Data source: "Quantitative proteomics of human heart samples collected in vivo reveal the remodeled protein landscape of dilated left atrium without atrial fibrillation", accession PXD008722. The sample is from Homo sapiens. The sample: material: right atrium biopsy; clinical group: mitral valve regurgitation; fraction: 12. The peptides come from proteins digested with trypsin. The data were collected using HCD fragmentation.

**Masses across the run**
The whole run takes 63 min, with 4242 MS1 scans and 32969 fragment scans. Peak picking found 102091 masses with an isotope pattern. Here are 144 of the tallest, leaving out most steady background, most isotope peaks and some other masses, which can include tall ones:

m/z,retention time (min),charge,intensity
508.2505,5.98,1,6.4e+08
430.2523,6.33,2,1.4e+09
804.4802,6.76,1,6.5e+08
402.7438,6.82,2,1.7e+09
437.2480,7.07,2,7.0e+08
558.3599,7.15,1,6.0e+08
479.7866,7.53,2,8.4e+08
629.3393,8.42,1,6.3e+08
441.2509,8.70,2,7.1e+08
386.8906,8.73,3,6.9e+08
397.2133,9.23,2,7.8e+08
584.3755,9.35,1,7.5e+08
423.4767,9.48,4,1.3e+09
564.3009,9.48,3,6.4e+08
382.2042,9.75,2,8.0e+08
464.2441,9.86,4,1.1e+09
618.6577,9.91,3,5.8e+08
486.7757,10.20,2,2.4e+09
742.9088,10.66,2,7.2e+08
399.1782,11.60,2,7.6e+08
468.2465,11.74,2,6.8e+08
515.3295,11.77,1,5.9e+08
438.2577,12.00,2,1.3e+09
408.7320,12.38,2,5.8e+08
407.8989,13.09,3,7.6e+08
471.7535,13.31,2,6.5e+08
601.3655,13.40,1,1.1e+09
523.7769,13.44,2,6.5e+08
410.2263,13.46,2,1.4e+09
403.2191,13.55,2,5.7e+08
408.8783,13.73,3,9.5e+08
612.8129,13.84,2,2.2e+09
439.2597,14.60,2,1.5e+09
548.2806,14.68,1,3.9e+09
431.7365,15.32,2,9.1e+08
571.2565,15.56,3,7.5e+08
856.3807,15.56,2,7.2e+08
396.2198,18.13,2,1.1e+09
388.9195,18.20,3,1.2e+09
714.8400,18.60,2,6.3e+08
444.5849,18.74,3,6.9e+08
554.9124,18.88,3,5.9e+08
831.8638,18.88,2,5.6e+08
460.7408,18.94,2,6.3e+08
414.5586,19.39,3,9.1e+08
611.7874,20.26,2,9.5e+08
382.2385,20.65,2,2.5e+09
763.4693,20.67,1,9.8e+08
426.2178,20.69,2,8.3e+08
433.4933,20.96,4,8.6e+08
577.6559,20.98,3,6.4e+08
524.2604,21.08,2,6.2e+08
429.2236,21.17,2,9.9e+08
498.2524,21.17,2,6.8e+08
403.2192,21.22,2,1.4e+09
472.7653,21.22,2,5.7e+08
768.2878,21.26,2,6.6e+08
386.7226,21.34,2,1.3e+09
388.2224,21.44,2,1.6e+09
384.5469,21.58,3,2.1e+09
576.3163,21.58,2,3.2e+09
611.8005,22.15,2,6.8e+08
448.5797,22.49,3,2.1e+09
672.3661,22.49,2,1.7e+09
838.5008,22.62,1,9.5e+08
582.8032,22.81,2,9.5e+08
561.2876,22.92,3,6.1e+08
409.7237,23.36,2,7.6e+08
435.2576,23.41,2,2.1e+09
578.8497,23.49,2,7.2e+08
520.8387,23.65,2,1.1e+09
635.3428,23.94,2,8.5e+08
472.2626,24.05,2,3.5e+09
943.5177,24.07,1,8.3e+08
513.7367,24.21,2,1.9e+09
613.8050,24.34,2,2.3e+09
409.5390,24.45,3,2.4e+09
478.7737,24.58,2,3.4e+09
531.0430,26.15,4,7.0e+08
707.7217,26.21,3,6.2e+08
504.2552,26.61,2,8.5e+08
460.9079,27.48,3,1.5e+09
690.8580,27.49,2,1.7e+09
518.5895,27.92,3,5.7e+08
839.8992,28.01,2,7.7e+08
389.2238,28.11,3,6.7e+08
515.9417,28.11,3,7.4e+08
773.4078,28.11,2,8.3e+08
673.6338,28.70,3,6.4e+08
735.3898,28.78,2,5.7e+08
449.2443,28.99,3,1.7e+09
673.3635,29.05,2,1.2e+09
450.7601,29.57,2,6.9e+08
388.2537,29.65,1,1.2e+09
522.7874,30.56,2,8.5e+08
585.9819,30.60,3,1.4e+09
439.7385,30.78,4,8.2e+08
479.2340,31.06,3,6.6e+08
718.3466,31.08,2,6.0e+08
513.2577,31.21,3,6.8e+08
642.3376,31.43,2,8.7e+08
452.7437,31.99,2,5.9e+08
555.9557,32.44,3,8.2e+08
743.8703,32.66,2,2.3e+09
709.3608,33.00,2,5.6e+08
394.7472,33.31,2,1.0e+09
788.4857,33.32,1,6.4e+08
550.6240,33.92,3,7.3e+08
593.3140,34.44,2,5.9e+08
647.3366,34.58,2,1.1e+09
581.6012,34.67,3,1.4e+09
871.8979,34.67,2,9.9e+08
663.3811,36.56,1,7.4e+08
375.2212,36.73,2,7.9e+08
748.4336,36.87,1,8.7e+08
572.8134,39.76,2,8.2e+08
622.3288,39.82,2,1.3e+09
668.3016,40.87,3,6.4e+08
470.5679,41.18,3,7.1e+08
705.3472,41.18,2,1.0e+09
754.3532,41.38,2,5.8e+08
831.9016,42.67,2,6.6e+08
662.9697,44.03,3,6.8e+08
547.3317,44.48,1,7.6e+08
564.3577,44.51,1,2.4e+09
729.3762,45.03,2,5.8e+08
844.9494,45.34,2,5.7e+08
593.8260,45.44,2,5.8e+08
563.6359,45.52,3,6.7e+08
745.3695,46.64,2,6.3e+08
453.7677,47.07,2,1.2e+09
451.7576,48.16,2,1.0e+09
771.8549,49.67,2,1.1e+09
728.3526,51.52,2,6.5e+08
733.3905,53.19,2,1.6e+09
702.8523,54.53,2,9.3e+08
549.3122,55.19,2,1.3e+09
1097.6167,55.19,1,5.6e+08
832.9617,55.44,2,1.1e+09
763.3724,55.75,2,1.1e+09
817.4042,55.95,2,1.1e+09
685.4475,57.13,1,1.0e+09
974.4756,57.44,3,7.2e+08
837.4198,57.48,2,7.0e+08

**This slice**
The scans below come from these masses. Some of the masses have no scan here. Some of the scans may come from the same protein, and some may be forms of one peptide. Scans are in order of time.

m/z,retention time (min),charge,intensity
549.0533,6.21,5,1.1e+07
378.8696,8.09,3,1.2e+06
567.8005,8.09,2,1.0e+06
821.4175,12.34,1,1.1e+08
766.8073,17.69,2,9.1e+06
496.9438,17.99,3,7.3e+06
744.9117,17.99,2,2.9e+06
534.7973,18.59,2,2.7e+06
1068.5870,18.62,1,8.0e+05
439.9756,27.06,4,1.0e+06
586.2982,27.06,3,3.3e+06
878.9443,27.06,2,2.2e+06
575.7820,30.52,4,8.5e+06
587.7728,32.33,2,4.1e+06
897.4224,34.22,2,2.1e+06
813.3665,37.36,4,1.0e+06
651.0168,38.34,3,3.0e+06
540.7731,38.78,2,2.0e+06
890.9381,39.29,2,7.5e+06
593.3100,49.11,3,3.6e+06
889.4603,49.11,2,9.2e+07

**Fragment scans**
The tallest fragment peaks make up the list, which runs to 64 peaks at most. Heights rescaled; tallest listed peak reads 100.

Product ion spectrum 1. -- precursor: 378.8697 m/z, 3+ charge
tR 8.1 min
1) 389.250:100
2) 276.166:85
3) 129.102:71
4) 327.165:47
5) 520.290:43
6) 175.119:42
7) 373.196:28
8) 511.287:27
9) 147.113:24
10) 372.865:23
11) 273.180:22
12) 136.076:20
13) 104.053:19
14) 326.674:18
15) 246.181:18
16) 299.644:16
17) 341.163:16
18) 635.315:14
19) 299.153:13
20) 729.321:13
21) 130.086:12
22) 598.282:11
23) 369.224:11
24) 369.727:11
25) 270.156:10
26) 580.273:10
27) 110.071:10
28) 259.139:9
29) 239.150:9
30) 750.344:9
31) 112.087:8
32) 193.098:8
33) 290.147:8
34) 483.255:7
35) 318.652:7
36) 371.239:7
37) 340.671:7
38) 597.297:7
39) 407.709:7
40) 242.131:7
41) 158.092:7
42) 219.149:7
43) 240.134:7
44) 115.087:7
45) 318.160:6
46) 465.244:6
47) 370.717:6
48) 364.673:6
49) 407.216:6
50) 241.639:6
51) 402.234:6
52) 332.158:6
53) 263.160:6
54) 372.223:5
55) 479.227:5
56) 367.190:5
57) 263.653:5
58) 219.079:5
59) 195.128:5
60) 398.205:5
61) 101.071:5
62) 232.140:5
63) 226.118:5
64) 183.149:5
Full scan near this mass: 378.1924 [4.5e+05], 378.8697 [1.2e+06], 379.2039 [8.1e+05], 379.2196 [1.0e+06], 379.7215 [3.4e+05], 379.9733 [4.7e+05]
Match: QKKDDMLTR
Chance of being right: 99%
Alternatives: none found
Annotation: 101.071 (a1), 104.053 (immonium M), 112.087 (immonium R-NH3), 158.092 (y1-NH3), 175.119 (y1), 195.128 (y3 2+), 239.150 (b2-H2O), 240.134 (b2-NH3), 241.639 (b4-H2O 2+), 242.131 (b4-NH3 2+), 259.139 (y2-NH3), 276.166 (y2), 299.153 (b5-H2O 2+), 299.644 (b5-NH3 2+), 318.160 (y5 2+), 364.673 (b6-H2O 2+), 371.239 (y3-H2O), 372.223 (y3-NH3), 372.865 (precursor-H2O 3+), 373.196 (precursor-NH3 3+), 389.250 (y3), 483.255 (b4-NH3), 520.290 (y4), 597.297 (b5-H2O), 598.282 (b5-NH3), 635.315 (y5), 729.321 (b6-NH3), 750.344 (y6)

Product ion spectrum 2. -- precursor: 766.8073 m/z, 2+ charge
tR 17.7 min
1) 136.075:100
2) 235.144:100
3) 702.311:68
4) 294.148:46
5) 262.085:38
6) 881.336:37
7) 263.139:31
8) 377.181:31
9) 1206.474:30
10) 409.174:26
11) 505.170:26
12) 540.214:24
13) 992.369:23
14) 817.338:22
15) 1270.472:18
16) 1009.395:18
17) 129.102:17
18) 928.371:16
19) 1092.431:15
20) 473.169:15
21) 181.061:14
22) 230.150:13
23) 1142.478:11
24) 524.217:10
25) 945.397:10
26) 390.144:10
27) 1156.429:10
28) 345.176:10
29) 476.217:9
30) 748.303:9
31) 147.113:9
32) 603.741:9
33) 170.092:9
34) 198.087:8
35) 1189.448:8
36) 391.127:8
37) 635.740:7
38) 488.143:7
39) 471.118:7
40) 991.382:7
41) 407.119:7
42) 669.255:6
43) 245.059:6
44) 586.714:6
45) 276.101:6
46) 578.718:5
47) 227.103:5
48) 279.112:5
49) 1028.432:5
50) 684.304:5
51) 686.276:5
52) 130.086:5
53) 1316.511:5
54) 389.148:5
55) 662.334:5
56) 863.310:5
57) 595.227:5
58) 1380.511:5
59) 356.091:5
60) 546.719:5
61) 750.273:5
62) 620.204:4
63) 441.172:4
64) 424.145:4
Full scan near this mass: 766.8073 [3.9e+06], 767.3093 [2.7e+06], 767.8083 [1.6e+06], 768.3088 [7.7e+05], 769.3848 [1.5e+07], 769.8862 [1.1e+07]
Match: YVNM(+15.99)QDPEMDM(+15.99)K
Chance of being right: 99%
Alternatives: none found
Annotation: 129.102 (y1-H2O), 130.086 (y1-NH3), 136.075 (immonium Y), 147.113 (y1), 227.103 (int. PE), 230.150 (y2-CH4SO), 235.144 (a2), 262.085 (int. NM(+15.99)), 263.139 (b2), 276.101 (int. M(+15.99)Q), 294.148 (y2), 345.176 (y3-CH4SO), 377.181 (b3), 390.144 (int. NM(+15.99)Q), 391.127 (int. M(+15.99)QD), 409.174 (y3), 441.172 (y7 2+), 473.169 (int. DPEM), 476.217 (y4-CH4SO), 505.170 (int. NM(+15.99)QD), 524.217 (b4), 540.214 (y4), 546.719 (y9-CH4SO 2+), 578.718 (y9 2+), 603.741 (y10-CH4SO 2+), 620.204 (int. PEMDM(+15.99)), 635.740 (y10 2+), 669.255 (y5), 702.311 (y6-CH4SO), 748.303 (y6-H2O), 750.273 (b6-NH3), 817.338 (y7-CH4SO), 881.336 (y7), 945.397 (y8-CH4SO), 991.382 (y8-H2O), 992.369 (y8-NH3), 1009.395 (y8), 1092.431 (y9-CH4SO), 1156.429 (y9), 1206.474 (y10-CH4SO), 1270.472 (y10)

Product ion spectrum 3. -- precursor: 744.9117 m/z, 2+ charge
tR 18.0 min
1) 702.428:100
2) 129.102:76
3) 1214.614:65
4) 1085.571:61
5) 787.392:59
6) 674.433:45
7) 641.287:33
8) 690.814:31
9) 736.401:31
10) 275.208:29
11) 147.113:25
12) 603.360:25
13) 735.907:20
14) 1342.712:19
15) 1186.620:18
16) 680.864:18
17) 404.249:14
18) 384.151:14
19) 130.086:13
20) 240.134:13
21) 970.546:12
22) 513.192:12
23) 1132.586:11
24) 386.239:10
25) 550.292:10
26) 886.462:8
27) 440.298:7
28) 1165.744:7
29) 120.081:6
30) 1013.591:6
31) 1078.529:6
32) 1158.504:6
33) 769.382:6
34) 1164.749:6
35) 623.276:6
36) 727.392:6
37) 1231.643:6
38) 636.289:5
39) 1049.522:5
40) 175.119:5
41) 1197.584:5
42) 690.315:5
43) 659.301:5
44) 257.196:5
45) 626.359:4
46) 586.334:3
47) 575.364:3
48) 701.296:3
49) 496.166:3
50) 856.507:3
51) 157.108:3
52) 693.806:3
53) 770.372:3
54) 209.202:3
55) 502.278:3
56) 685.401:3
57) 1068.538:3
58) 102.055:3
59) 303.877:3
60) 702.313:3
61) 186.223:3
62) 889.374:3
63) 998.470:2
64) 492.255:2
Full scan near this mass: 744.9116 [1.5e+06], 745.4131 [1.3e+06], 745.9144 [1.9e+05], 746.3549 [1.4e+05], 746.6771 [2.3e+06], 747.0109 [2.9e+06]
Match: RAVLYVPGNDEKK
Chance of being right: 99%
Alternatives: none found
Annotation: 102.055 (immonium E), 129.102 (y1-H2O), 130.086 (y1-NH3), 147.113 (y1), 257.196 (y2-H2O), 275.208 (y2), 384.151 (int. PGND), 386.239 (y3-H2O), 404.249 (y3), 440.298 (b4), 513.192 (int. PGNDE), 575.364 (a5), 586.334 (b5-NH3), 603.360 (b5), 641.287 (int. PGNDEK), 674.433 (a6), 685.401 (b6-NH3), 702.428 (b6), 735.907 (precursor-H2O 2+), 736.401 (precursor-NH3 2+), 769.382 (y7-H2O), 770.372 (y7-NH3), 787.392 (y7), 856.507 (b8), 886.462 (y8), 970.546 (b9), 1049.522 (y9), 1068.538 (b10-NH3), 1085.571 (b10), 1186.620 (a11), 1197.584 (b11-NH3), 1214.614 (b11), 1342.712 (b12)

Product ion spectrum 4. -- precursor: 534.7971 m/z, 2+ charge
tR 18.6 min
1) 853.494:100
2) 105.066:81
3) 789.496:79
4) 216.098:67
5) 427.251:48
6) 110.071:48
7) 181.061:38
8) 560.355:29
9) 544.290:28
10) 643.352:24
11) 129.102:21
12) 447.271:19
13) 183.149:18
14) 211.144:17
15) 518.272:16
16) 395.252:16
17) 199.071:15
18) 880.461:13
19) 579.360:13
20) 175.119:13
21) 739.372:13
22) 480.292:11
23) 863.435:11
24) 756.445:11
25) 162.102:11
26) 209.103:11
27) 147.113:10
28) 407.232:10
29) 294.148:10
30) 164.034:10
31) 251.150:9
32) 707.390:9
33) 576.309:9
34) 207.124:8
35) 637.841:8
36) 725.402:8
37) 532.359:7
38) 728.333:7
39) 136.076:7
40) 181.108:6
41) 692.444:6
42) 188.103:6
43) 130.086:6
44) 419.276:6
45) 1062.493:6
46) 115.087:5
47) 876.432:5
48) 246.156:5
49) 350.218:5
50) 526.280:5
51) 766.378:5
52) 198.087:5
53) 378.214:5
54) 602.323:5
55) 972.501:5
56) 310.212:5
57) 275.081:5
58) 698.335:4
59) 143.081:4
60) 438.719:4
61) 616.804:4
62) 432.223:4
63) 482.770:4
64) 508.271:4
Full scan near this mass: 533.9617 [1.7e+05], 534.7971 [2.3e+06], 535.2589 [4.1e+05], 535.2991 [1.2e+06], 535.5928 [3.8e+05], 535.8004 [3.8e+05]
Match: SQPLVHLM(+15.99)K
Chance of being right: 99%
Alternatives: none found
Annotation: 110.071 (immonium H), 129.102 (y1-H2O), 130.086 (y1-NH3), 147.113 (y1), 188.103 (a2), 198.087 (b2-H2O), 199.071 (b2-NH3), 216.098 (b2), 294.148 (y2), 310.212 (int. PLV), 350.218 (int. LVH), 395.252 (y7-CH4SO 2+), 407.232 (y3), 427.251 (y7 2+), 447.271 (int. PLVH), 480.292 (y4-CH4SO), 482.770 (y8-NH3 2+), 508.271 (b5-NH3), 526.280 (precursor-NH3 2+), 544.290 (y4), 560.355 (int. PLVHL), 579.360 (y5-CH4SO), 643.352 (y5), 692.444 (y6-CH4SO), 707.390 (int. PLVHLM(+15.99)), 756.445 (y6), 789.496 (y7-CH4SO), 853.494 (y7)

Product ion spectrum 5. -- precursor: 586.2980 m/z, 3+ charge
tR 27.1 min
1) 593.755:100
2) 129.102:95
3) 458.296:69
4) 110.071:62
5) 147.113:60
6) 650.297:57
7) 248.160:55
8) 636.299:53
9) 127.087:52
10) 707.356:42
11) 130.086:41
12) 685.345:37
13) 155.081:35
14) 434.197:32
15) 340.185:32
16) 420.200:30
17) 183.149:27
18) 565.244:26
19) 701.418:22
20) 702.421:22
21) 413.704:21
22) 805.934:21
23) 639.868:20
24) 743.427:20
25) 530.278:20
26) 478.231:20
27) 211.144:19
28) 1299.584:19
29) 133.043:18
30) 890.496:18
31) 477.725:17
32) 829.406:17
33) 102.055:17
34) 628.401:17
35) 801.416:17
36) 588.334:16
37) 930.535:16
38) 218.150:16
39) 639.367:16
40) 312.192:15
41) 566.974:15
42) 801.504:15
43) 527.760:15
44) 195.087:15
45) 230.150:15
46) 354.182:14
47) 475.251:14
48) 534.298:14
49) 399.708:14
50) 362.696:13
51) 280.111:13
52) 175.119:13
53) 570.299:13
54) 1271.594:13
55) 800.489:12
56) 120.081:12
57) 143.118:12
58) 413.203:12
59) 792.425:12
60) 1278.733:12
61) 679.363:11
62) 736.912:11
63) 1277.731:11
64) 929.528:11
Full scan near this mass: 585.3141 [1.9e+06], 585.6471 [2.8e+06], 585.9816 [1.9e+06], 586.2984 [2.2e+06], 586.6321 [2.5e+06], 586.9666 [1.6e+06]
Match: VANREHC(+57.02)FDGIPITK
Chance of being right: 99%
Alternatives: none found
Annotation: 102.055 (immonium E), 110.071 (immonium H), 120.081 (immonium F), 129.102 (y1-H2O), 130.086 (y1-NH3), 133.043 (immonium C(cam)), 143.118 (a2), 147.113 (y1), 183.149 (int. IP-CO), 211.144 (int. IP), 230.150 (y2-H2O), 248.160 (y2), 312.192 (int. PIT), 354.182 (b6 2+), 434.197 (b7 2+), 458.296 (y4), 565.244 (b9 2+), 570.299 (b5), 593.755 (b10 2+), 628.401 (y6), 650.297 (b11 2+), 679.363 (a6), 707.356 (b6), 743.427 (y7), 829.406 (y14 2+), 890.496 (y8), 1271.594 (a11), 1299.584 (b11)

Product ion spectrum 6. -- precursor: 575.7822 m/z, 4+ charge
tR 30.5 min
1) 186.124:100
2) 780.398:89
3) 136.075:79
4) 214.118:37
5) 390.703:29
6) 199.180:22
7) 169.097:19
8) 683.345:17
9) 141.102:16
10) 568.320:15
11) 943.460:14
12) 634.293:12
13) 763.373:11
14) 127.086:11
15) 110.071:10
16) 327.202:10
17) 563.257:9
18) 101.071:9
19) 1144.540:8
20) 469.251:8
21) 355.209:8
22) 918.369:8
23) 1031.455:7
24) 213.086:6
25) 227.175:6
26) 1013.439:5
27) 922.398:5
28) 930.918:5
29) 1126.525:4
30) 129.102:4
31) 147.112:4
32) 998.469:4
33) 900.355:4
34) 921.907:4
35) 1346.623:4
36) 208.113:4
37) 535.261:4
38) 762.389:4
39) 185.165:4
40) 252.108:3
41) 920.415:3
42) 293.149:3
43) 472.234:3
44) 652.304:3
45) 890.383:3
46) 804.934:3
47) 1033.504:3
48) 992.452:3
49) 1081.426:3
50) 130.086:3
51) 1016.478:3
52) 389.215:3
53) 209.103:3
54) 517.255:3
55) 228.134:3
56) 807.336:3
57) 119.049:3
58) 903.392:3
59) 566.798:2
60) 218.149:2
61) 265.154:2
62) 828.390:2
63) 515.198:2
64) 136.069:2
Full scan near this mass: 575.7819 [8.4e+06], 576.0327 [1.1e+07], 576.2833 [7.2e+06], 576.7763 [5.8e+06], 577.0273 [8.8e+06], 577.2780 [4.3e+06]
Match: unknown

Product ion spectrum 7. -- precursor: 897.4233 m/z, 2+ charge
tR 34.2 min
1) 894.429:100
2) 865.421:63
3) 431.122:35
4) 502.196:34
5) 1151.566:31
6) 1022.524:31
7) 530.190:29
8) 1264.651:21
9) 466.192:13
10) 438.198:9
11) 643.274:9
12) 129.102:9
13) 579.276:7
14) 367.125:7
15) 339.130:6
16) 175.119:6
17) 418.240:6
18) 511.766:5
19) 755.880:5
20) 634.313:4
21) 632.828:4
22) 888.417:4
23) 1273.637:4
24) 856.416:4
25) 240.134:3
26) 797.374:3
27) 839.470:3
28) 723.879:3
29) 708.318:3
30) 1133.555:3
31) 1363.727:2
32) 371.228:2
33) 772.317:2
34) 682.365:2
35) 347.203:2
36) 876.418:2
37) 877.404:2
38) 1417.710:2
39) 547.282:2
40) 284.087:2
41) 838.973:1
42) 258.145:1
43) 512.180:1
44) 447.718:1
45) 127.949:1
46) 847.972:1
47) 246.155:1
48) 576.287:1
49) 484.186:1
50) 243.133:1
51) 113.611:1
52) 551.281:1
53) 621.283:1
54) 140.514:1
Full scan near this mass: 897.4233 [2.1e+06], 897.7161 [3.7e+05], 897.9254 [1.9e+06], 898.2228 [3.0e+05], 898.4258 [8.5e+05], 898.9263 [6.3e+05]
Match: (-17.03)-QGDM(+15.99)VLEKPYSEATAR
Chance of being right: 99%
Alternatives: none found
Annotation: 175.119 (y1), 240.134 (int. EK-H2O), 243.133 (int. LE), 246.155 (y2), 258.145 (int. EK), 284.087 (b3), 347.203 (y3), 367.125 (b4-CH4SO), 371.228 (int. LEK), 418.240 (y4), 431.122 (b4), 447.718 (y8 2+), 466.192 (b5-CH4SO), 502.196 (a5), 511.766 (y9 2+), 512.180 (b5-H2O), 530.190 (b5), 547.282 (y5), 576.287 (y10 2+), 579.276 (b6-CH4SO), 632.828 (y11 2+), 634.313 (y6), 643.274 (b6), 682.365 (y12 2+), 708.318 (b7-CH4SO), 723.879 (y13-CH4SO 2+), 755.880 (y13 2+), 772.317 (b7), 797.374 (y7), 865.421 (precursor-CH4SO 2+), 876.418 (y8-H2O), 877.404 (y8-NH3), 888.417 (precursor-H2O 2+), 894.429 (y8), 1022.524 (y9), 1133.555 (y10-H2O), 1151.566 (y10), 1264.651 (y11), 1363.727 (y12)

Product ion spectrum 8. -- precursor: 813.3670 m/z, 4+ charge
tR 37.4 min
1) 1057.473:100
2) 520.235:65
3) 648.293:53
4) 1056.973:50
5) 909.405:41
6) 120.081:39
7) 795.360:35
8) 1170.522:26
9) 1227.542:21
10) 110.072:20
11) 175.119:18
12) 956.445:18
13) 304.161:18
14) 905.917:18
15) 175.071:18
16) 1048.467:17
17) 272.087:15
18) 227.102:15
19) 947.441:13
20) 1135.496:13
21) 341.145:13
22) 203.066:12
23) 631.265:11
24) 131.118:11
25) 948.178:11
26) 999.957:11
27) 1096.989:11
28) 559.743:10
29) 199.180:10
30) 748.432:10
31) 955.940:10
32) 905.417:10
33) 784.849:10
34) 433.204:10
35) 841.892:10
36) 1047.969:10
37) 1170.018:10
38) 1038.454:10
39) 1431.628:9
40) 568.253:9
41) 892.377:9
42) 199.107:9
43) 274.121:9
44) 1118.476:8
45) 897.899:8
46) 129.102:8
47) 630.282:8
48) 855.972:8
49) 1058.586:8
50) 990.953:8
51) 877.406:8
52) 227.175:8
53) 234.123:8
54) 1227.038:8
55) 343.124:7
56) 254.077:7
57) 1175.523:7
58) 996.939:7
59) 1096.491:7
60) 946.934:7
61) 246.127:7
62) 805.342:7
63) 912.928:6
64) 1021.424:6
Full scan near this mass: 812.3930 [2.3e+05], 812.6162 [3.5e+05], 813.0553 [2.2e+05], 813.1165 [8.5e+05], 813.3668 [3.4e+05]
Match: DSSASVDNRELEQHIQTSDPENFQSEER at M+3
Chance of being right: 98%
Alternatives: none found
Annotation: 110.072 (immonium H), 120.081 (immonium F), 175.071 (a2), 175.119 (y1), 199.107 (int. PE-CO), 203.066 (b2), 227.102 (int. PE), 272.087 (b3-H2O), 304.161 (y2), 341.145 (int. PEN), 343.124 (b4-H2O), 433.204 (y3), 520.235 (y4), 559.743 (y9-NH3 2+), 568.253 (y9 2+), 630.282 (y5-H2O), 631.265 (y5-NH3), 648.293 (y5), 784.849 (b14 2+), 795.360 (y6), 892.377 (y7-NH3), 905.417 (b16 2+), 905.917 (b16 2+ M+1), 909.405 (y7), 946.934 (b17-H2O 2+), 947.441 (b17-H2O 2+ M+1), 955.940 (b17 2+), 956.445 (b17 2+ M+1), 990.953 (b18-NH3 2+), 1021.424 (y8-NH3), 1038.454 (y8), 1047.969 (b19-H2O 2+), 1048.467 (b19-NH3 2+), 1056.973 (b19 2+), 1057.473 (b19 2+ M+1), 1096.491 (b20-H2O 2+), 1096.989 (b20-NH3 2+), 1118.476 (y9-NH3), 1135.496 (y9), 1170.018 (b21 2+), 1170.522 (b21 2+ M+1), 1227.038 (b22 2+), 1227.542 (b22 2+ M+1), 1431.628 (b13)

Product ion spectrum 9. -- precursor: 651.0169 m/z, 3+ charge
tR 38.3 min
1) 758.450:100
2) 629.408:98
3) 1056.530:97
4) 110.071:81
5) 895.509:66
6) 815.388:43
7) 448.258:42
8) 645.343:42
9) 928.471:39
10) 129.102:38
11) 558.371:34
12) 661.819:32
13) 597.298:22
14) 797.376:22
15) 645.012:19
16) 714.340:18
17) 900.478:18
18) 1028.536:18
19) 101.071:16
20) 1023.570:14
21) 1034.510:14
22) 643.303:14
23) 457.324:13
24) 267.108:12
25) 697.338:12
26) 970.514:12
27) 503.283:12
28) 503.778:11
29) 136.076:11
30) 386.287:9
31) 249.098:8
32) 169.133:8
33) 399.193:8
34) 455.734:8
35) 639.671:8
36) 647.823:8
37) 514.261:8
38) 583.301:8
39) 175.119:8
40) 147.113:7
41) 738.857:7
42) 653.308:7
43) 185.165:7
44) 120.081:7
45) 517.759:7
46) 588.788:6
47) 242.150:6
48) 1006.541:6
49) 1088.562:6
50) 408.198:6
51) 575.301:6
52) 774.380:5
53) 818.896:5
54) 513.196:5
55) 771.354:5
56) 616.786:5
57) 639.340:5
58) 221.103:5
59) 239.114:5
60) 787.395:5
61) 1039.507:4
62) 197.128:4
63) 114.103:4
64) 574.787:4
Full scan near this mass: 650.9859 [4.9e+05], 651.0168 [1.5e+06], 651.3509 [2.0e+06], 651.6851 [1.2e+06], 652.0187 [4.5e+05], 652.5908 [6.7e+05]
Match: VQLPM(+15.99)ETLQELLDLHR
Chance of being right: 40%
Alternatives: none found
Annotation: 101.071 (immonium Q), 110.071 (immonium H), 175.119 (y1), 242.150 (int. QL), 448.258 (y7 2+), 503.283 (y8-H2O 2+), 503.778 (y8-NH3 2+), 575.301 (y14 3+), 645.012 (precursor-H2O 3+), 645.343 (precursor-NH3 3+), 714.340 (b6), 787.395 (a7), 797.376 (b7-H2O), 815.388 (b7), 895.509 (y7), 900.478 (a8), 928.471 (b8), 1006.541 (y8-NH3), 1023.570 (y8), 1028.536 (a9), 1039.507 (b9-NH3), 1056.530 (b9)

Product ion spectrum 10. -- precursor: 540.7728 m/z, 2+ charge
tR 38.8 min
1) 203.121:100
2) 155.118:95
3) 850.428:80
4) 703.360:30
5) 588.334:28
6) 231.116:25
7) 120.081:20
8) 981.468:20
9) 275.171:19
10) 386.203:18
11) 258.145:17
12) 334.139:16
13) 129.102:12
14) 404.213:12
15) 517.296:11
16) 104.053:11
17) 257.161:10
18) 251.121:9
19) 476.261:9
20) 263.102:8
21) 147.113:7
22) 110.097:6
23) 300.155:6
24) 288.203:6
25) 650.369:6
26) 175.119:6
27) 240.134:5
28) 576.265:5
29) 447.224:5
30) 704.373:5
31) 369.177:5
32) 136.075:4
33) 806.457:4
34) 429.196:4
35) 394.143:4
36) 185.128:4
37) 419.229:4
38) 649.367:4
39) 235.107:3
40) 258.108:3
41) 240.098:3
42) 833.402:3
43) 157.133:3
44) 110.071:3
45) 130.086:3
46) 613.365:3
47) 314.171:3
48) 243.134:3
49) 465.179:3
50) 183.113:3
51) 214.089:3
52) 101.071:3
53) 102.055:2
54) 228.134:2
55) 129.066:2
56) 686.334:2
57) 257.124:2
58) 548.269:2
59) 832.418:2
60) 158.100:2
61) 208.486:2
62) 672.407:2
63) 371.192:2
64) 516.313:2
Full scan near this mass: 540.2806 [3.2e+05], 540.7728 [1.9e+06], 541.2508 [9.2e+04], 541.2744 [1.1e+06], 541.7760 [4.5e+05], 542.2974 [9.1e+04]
Match: VMFDALEQK
Chance of being right: 99%
Alternatives: none found
Annotation: 101.071 (immonium Q), 102.055 (immonium E), 104.053 (immonium M), 120.081 (immonium F), 129.102 (y1-H2O), 130.086 (y1-NH3), 147.113 (y1), 157.133 (int. AL-CO), 185.128 (int. AL), 203.121 (a2), 231.116 (b2), 235.107 (int. FD-CO), 240.098 (int. EQ-H2O), 243.134 (int. LE), 257.161 (y2-H2O), 258.108 (int. EQ), 258.145 (y2-NH3), 263.102 (int. FD), 275.171 (y2), 300.155 (int. DAL), 314.171 (int. ALE), 334.139 (int. FDA), 371.192 (int. LEQ), 386.203 (y3-H2O), 394.143 (int. MFD), 404.213 (y3), 429.196 (int. DALE), 447.224 (int. FDAL), 465.179 (int. MFDA), 517.296 (y4), 588.334 (y5), 686.334 (y6-NH3), 703.360 (y6), 832.418 (y7-H2O), 833.402 (y7-NH3), 850.428 (y7), 981.468 (y8)

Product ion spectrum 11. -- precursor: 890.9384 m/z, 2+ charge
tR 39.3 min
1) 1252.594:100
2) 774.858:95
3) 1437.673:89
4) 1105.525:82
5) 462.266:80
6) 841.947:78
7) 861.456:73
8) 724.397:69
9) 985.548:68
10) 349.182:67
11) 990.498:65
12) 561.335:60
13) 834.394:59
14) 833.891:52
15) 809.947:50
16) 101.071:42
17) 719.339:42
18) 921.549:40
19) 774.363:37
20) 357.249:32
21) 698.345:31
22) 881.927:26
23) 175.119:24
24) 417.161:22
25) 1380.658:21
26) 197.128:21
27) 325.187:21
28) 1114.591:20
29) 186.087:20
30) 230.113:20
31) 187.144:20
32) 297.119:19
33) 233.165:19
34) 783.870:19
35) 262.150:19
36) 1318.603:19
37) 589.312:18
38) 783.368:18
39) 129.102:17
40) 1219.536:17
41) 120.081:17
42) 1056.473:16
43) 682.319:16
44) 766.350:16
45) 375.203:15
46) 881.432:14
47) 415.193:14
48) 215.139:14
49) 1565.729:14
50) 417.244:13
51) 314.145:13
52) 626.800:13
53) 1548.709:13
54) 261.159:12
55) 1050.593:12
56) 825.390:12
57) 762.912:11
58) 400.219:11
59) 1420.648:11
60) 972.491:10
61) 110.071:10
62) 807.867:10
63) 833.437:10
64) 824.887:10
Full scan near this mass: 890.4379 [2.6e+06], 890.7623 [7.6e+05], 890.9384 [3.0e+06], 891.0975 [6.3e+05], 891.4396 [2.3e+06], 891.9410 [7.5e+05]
Match: unassigned
Part of the spectrum fits: ITQGQFDEHYVLSSR (2+, m/z 890.44): 175.119 (y1), 215.139 (b2), 262.150 (y2), 349.182 (y3), 400.219 (b4), 462.266 (y4), 561.335 (y5), 724.397 (y6), 861.456 (y7), 990.498 (y8), 1056.473 (b9), 1105.525 (y9), 1219.536 (b10), 1252.594 (y10), 1318.603 (b11), 1380.658 (y11), 1437.673 (y12), 1565.729 (y13)

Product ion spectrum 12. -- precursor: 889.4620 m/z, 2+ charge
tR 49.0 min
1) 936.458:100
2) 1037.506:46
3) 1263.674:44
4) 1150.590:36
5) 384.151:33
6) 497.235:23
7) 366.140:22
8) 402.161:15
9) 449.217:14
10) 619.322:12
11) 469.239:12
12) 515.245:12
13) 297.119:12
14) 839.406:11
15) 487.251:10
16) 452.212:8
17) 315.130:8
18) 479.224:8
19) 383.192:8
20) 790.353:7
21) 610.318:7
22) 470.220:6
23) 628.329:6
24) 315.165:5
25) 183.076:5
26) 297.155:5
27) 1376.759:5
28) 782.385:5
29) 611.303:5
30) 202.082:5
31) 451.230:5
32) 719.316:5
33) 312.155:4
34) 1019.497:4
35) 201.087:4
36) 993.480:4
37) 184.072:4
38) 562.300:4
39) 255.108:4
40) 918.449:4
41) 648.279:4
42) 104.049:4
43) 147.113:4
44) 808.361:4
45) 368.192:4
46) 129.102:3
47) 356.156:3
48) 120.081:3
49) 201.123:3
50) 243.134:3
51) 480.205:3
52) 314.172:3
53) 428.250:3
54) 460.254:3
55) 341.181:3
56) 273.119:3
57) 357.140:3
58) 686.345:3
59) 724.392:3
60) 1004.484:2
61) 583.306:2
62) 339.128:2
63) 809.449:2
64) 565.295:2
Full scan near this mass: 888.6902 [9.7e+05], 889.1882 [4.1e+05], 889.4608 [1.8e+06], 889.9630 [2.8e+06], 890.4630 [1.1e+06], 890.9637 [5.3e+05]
Match: EANSIIITPGYGLC(+57.02)AAK
Chance of being right: 99%
Alternatives: none found
Annotation: 129.102 (y1-H2O), 147.113 (y1), 183.076 (b2-H2O), 184.072 (int. NS-H2O), 201.087 (b2), 201.123 (y2-NH3), 202.082 (int. NS), 255.108 (int. ANS-H2O), 273.119 (int. ANS), 297.119 (b3-H2O), 297.155 (int. NSI-H2O), 315.130 (b3), 315.165 (int. NSI), 384.151 (b4-H2O), 402.161 (b4), 428.250 (int. NSII), 449.217 (y4), 487.251 (a5), 497.235 (b5-H2O), 515.245 (b5), 562.300 (y5), 610.318 (b6-H2O), 611.303 (b6-NH3), 619.322 (y6), 628.329 (b6), 648.279 (int. PGYGLC(+57.02)), 724.392 (b7-NH3), 782.385 (y7), 839.406 (y8), 936.458 (y9), 1019.497 (y10-H2O), 1037.506 (y10), 1150.590 (y11), 1263.674 (y12), 1376.759 (y13)

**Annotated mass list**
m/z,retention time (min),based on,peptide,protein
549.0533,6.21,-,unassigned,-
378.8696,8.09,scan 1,QKKDDMLTR,LMO7
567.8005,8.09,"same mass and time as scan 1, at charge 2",QKKDDMLTR,LMO7
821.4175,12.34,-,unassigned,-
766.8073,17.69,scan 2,YVNM(+15.99)QDPEMDM(+15.99)K,NDUFS8
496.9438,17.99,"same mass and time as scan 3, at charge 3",RAVLYVPGNDEKK,CLYBL
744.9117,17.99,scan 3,RAVLYVPGNDEKK,CLYBL
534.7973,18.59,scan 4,SQPLVHLM(+15.99)K,SEC24B
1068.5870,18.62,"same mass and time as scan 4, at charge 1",SQPLVHLM(+15.99)K,SEC24B
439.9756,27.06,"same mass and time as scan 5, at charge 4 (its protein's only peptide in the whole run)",VANREHC(+57.02)FDGIPITK,CORO2B (rests on one peptide)
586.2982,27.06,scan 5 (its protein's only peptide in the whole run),VANREHC(+57.02)FDGIPITK,CORO2B (rests on one peptide)
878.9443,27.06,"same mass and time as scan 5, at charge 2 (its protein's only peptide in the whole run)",VANREHC(+57.02)FDGIPITK,CORO2B (rests on one peptide)
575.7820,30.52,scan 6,unassigned,-
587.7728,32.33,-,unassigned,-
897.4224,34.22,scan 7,(-17.03)-QGDM(+15.99)VLEKPYSEATAR,AFG3L2
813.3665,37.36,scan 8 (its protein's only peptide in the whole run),DSSASVDNRELEQHIQTSDPENFQSEER at M+3,USP47 (rests on one peptide)
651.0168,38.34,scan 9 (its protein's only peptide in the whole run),VQLPM(+15.99)ETLQELLDLHR (only a guess),"GBP5, if the peptide is right (rests on one peptide)"
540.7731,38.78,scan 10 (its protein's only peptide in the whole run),VMFDALEQK,USP47 (rests on one peptide)
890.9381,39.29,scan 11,unassigned,-
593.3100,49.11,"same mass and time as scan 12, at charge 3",EANSIIITPGYGLC(+57.02)AAK,NNT
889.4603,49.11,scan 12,EANSIIITPGYGLC(+57.02)AAK,NNT

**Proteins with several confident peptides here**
- Scans 8 and 10: 2 peptides of Ubiquitin carboxyl-terminal hydrolase 47 (USP47, Q96K76). These scans cover residues 279-287 and 916-943 of its 1375 residues.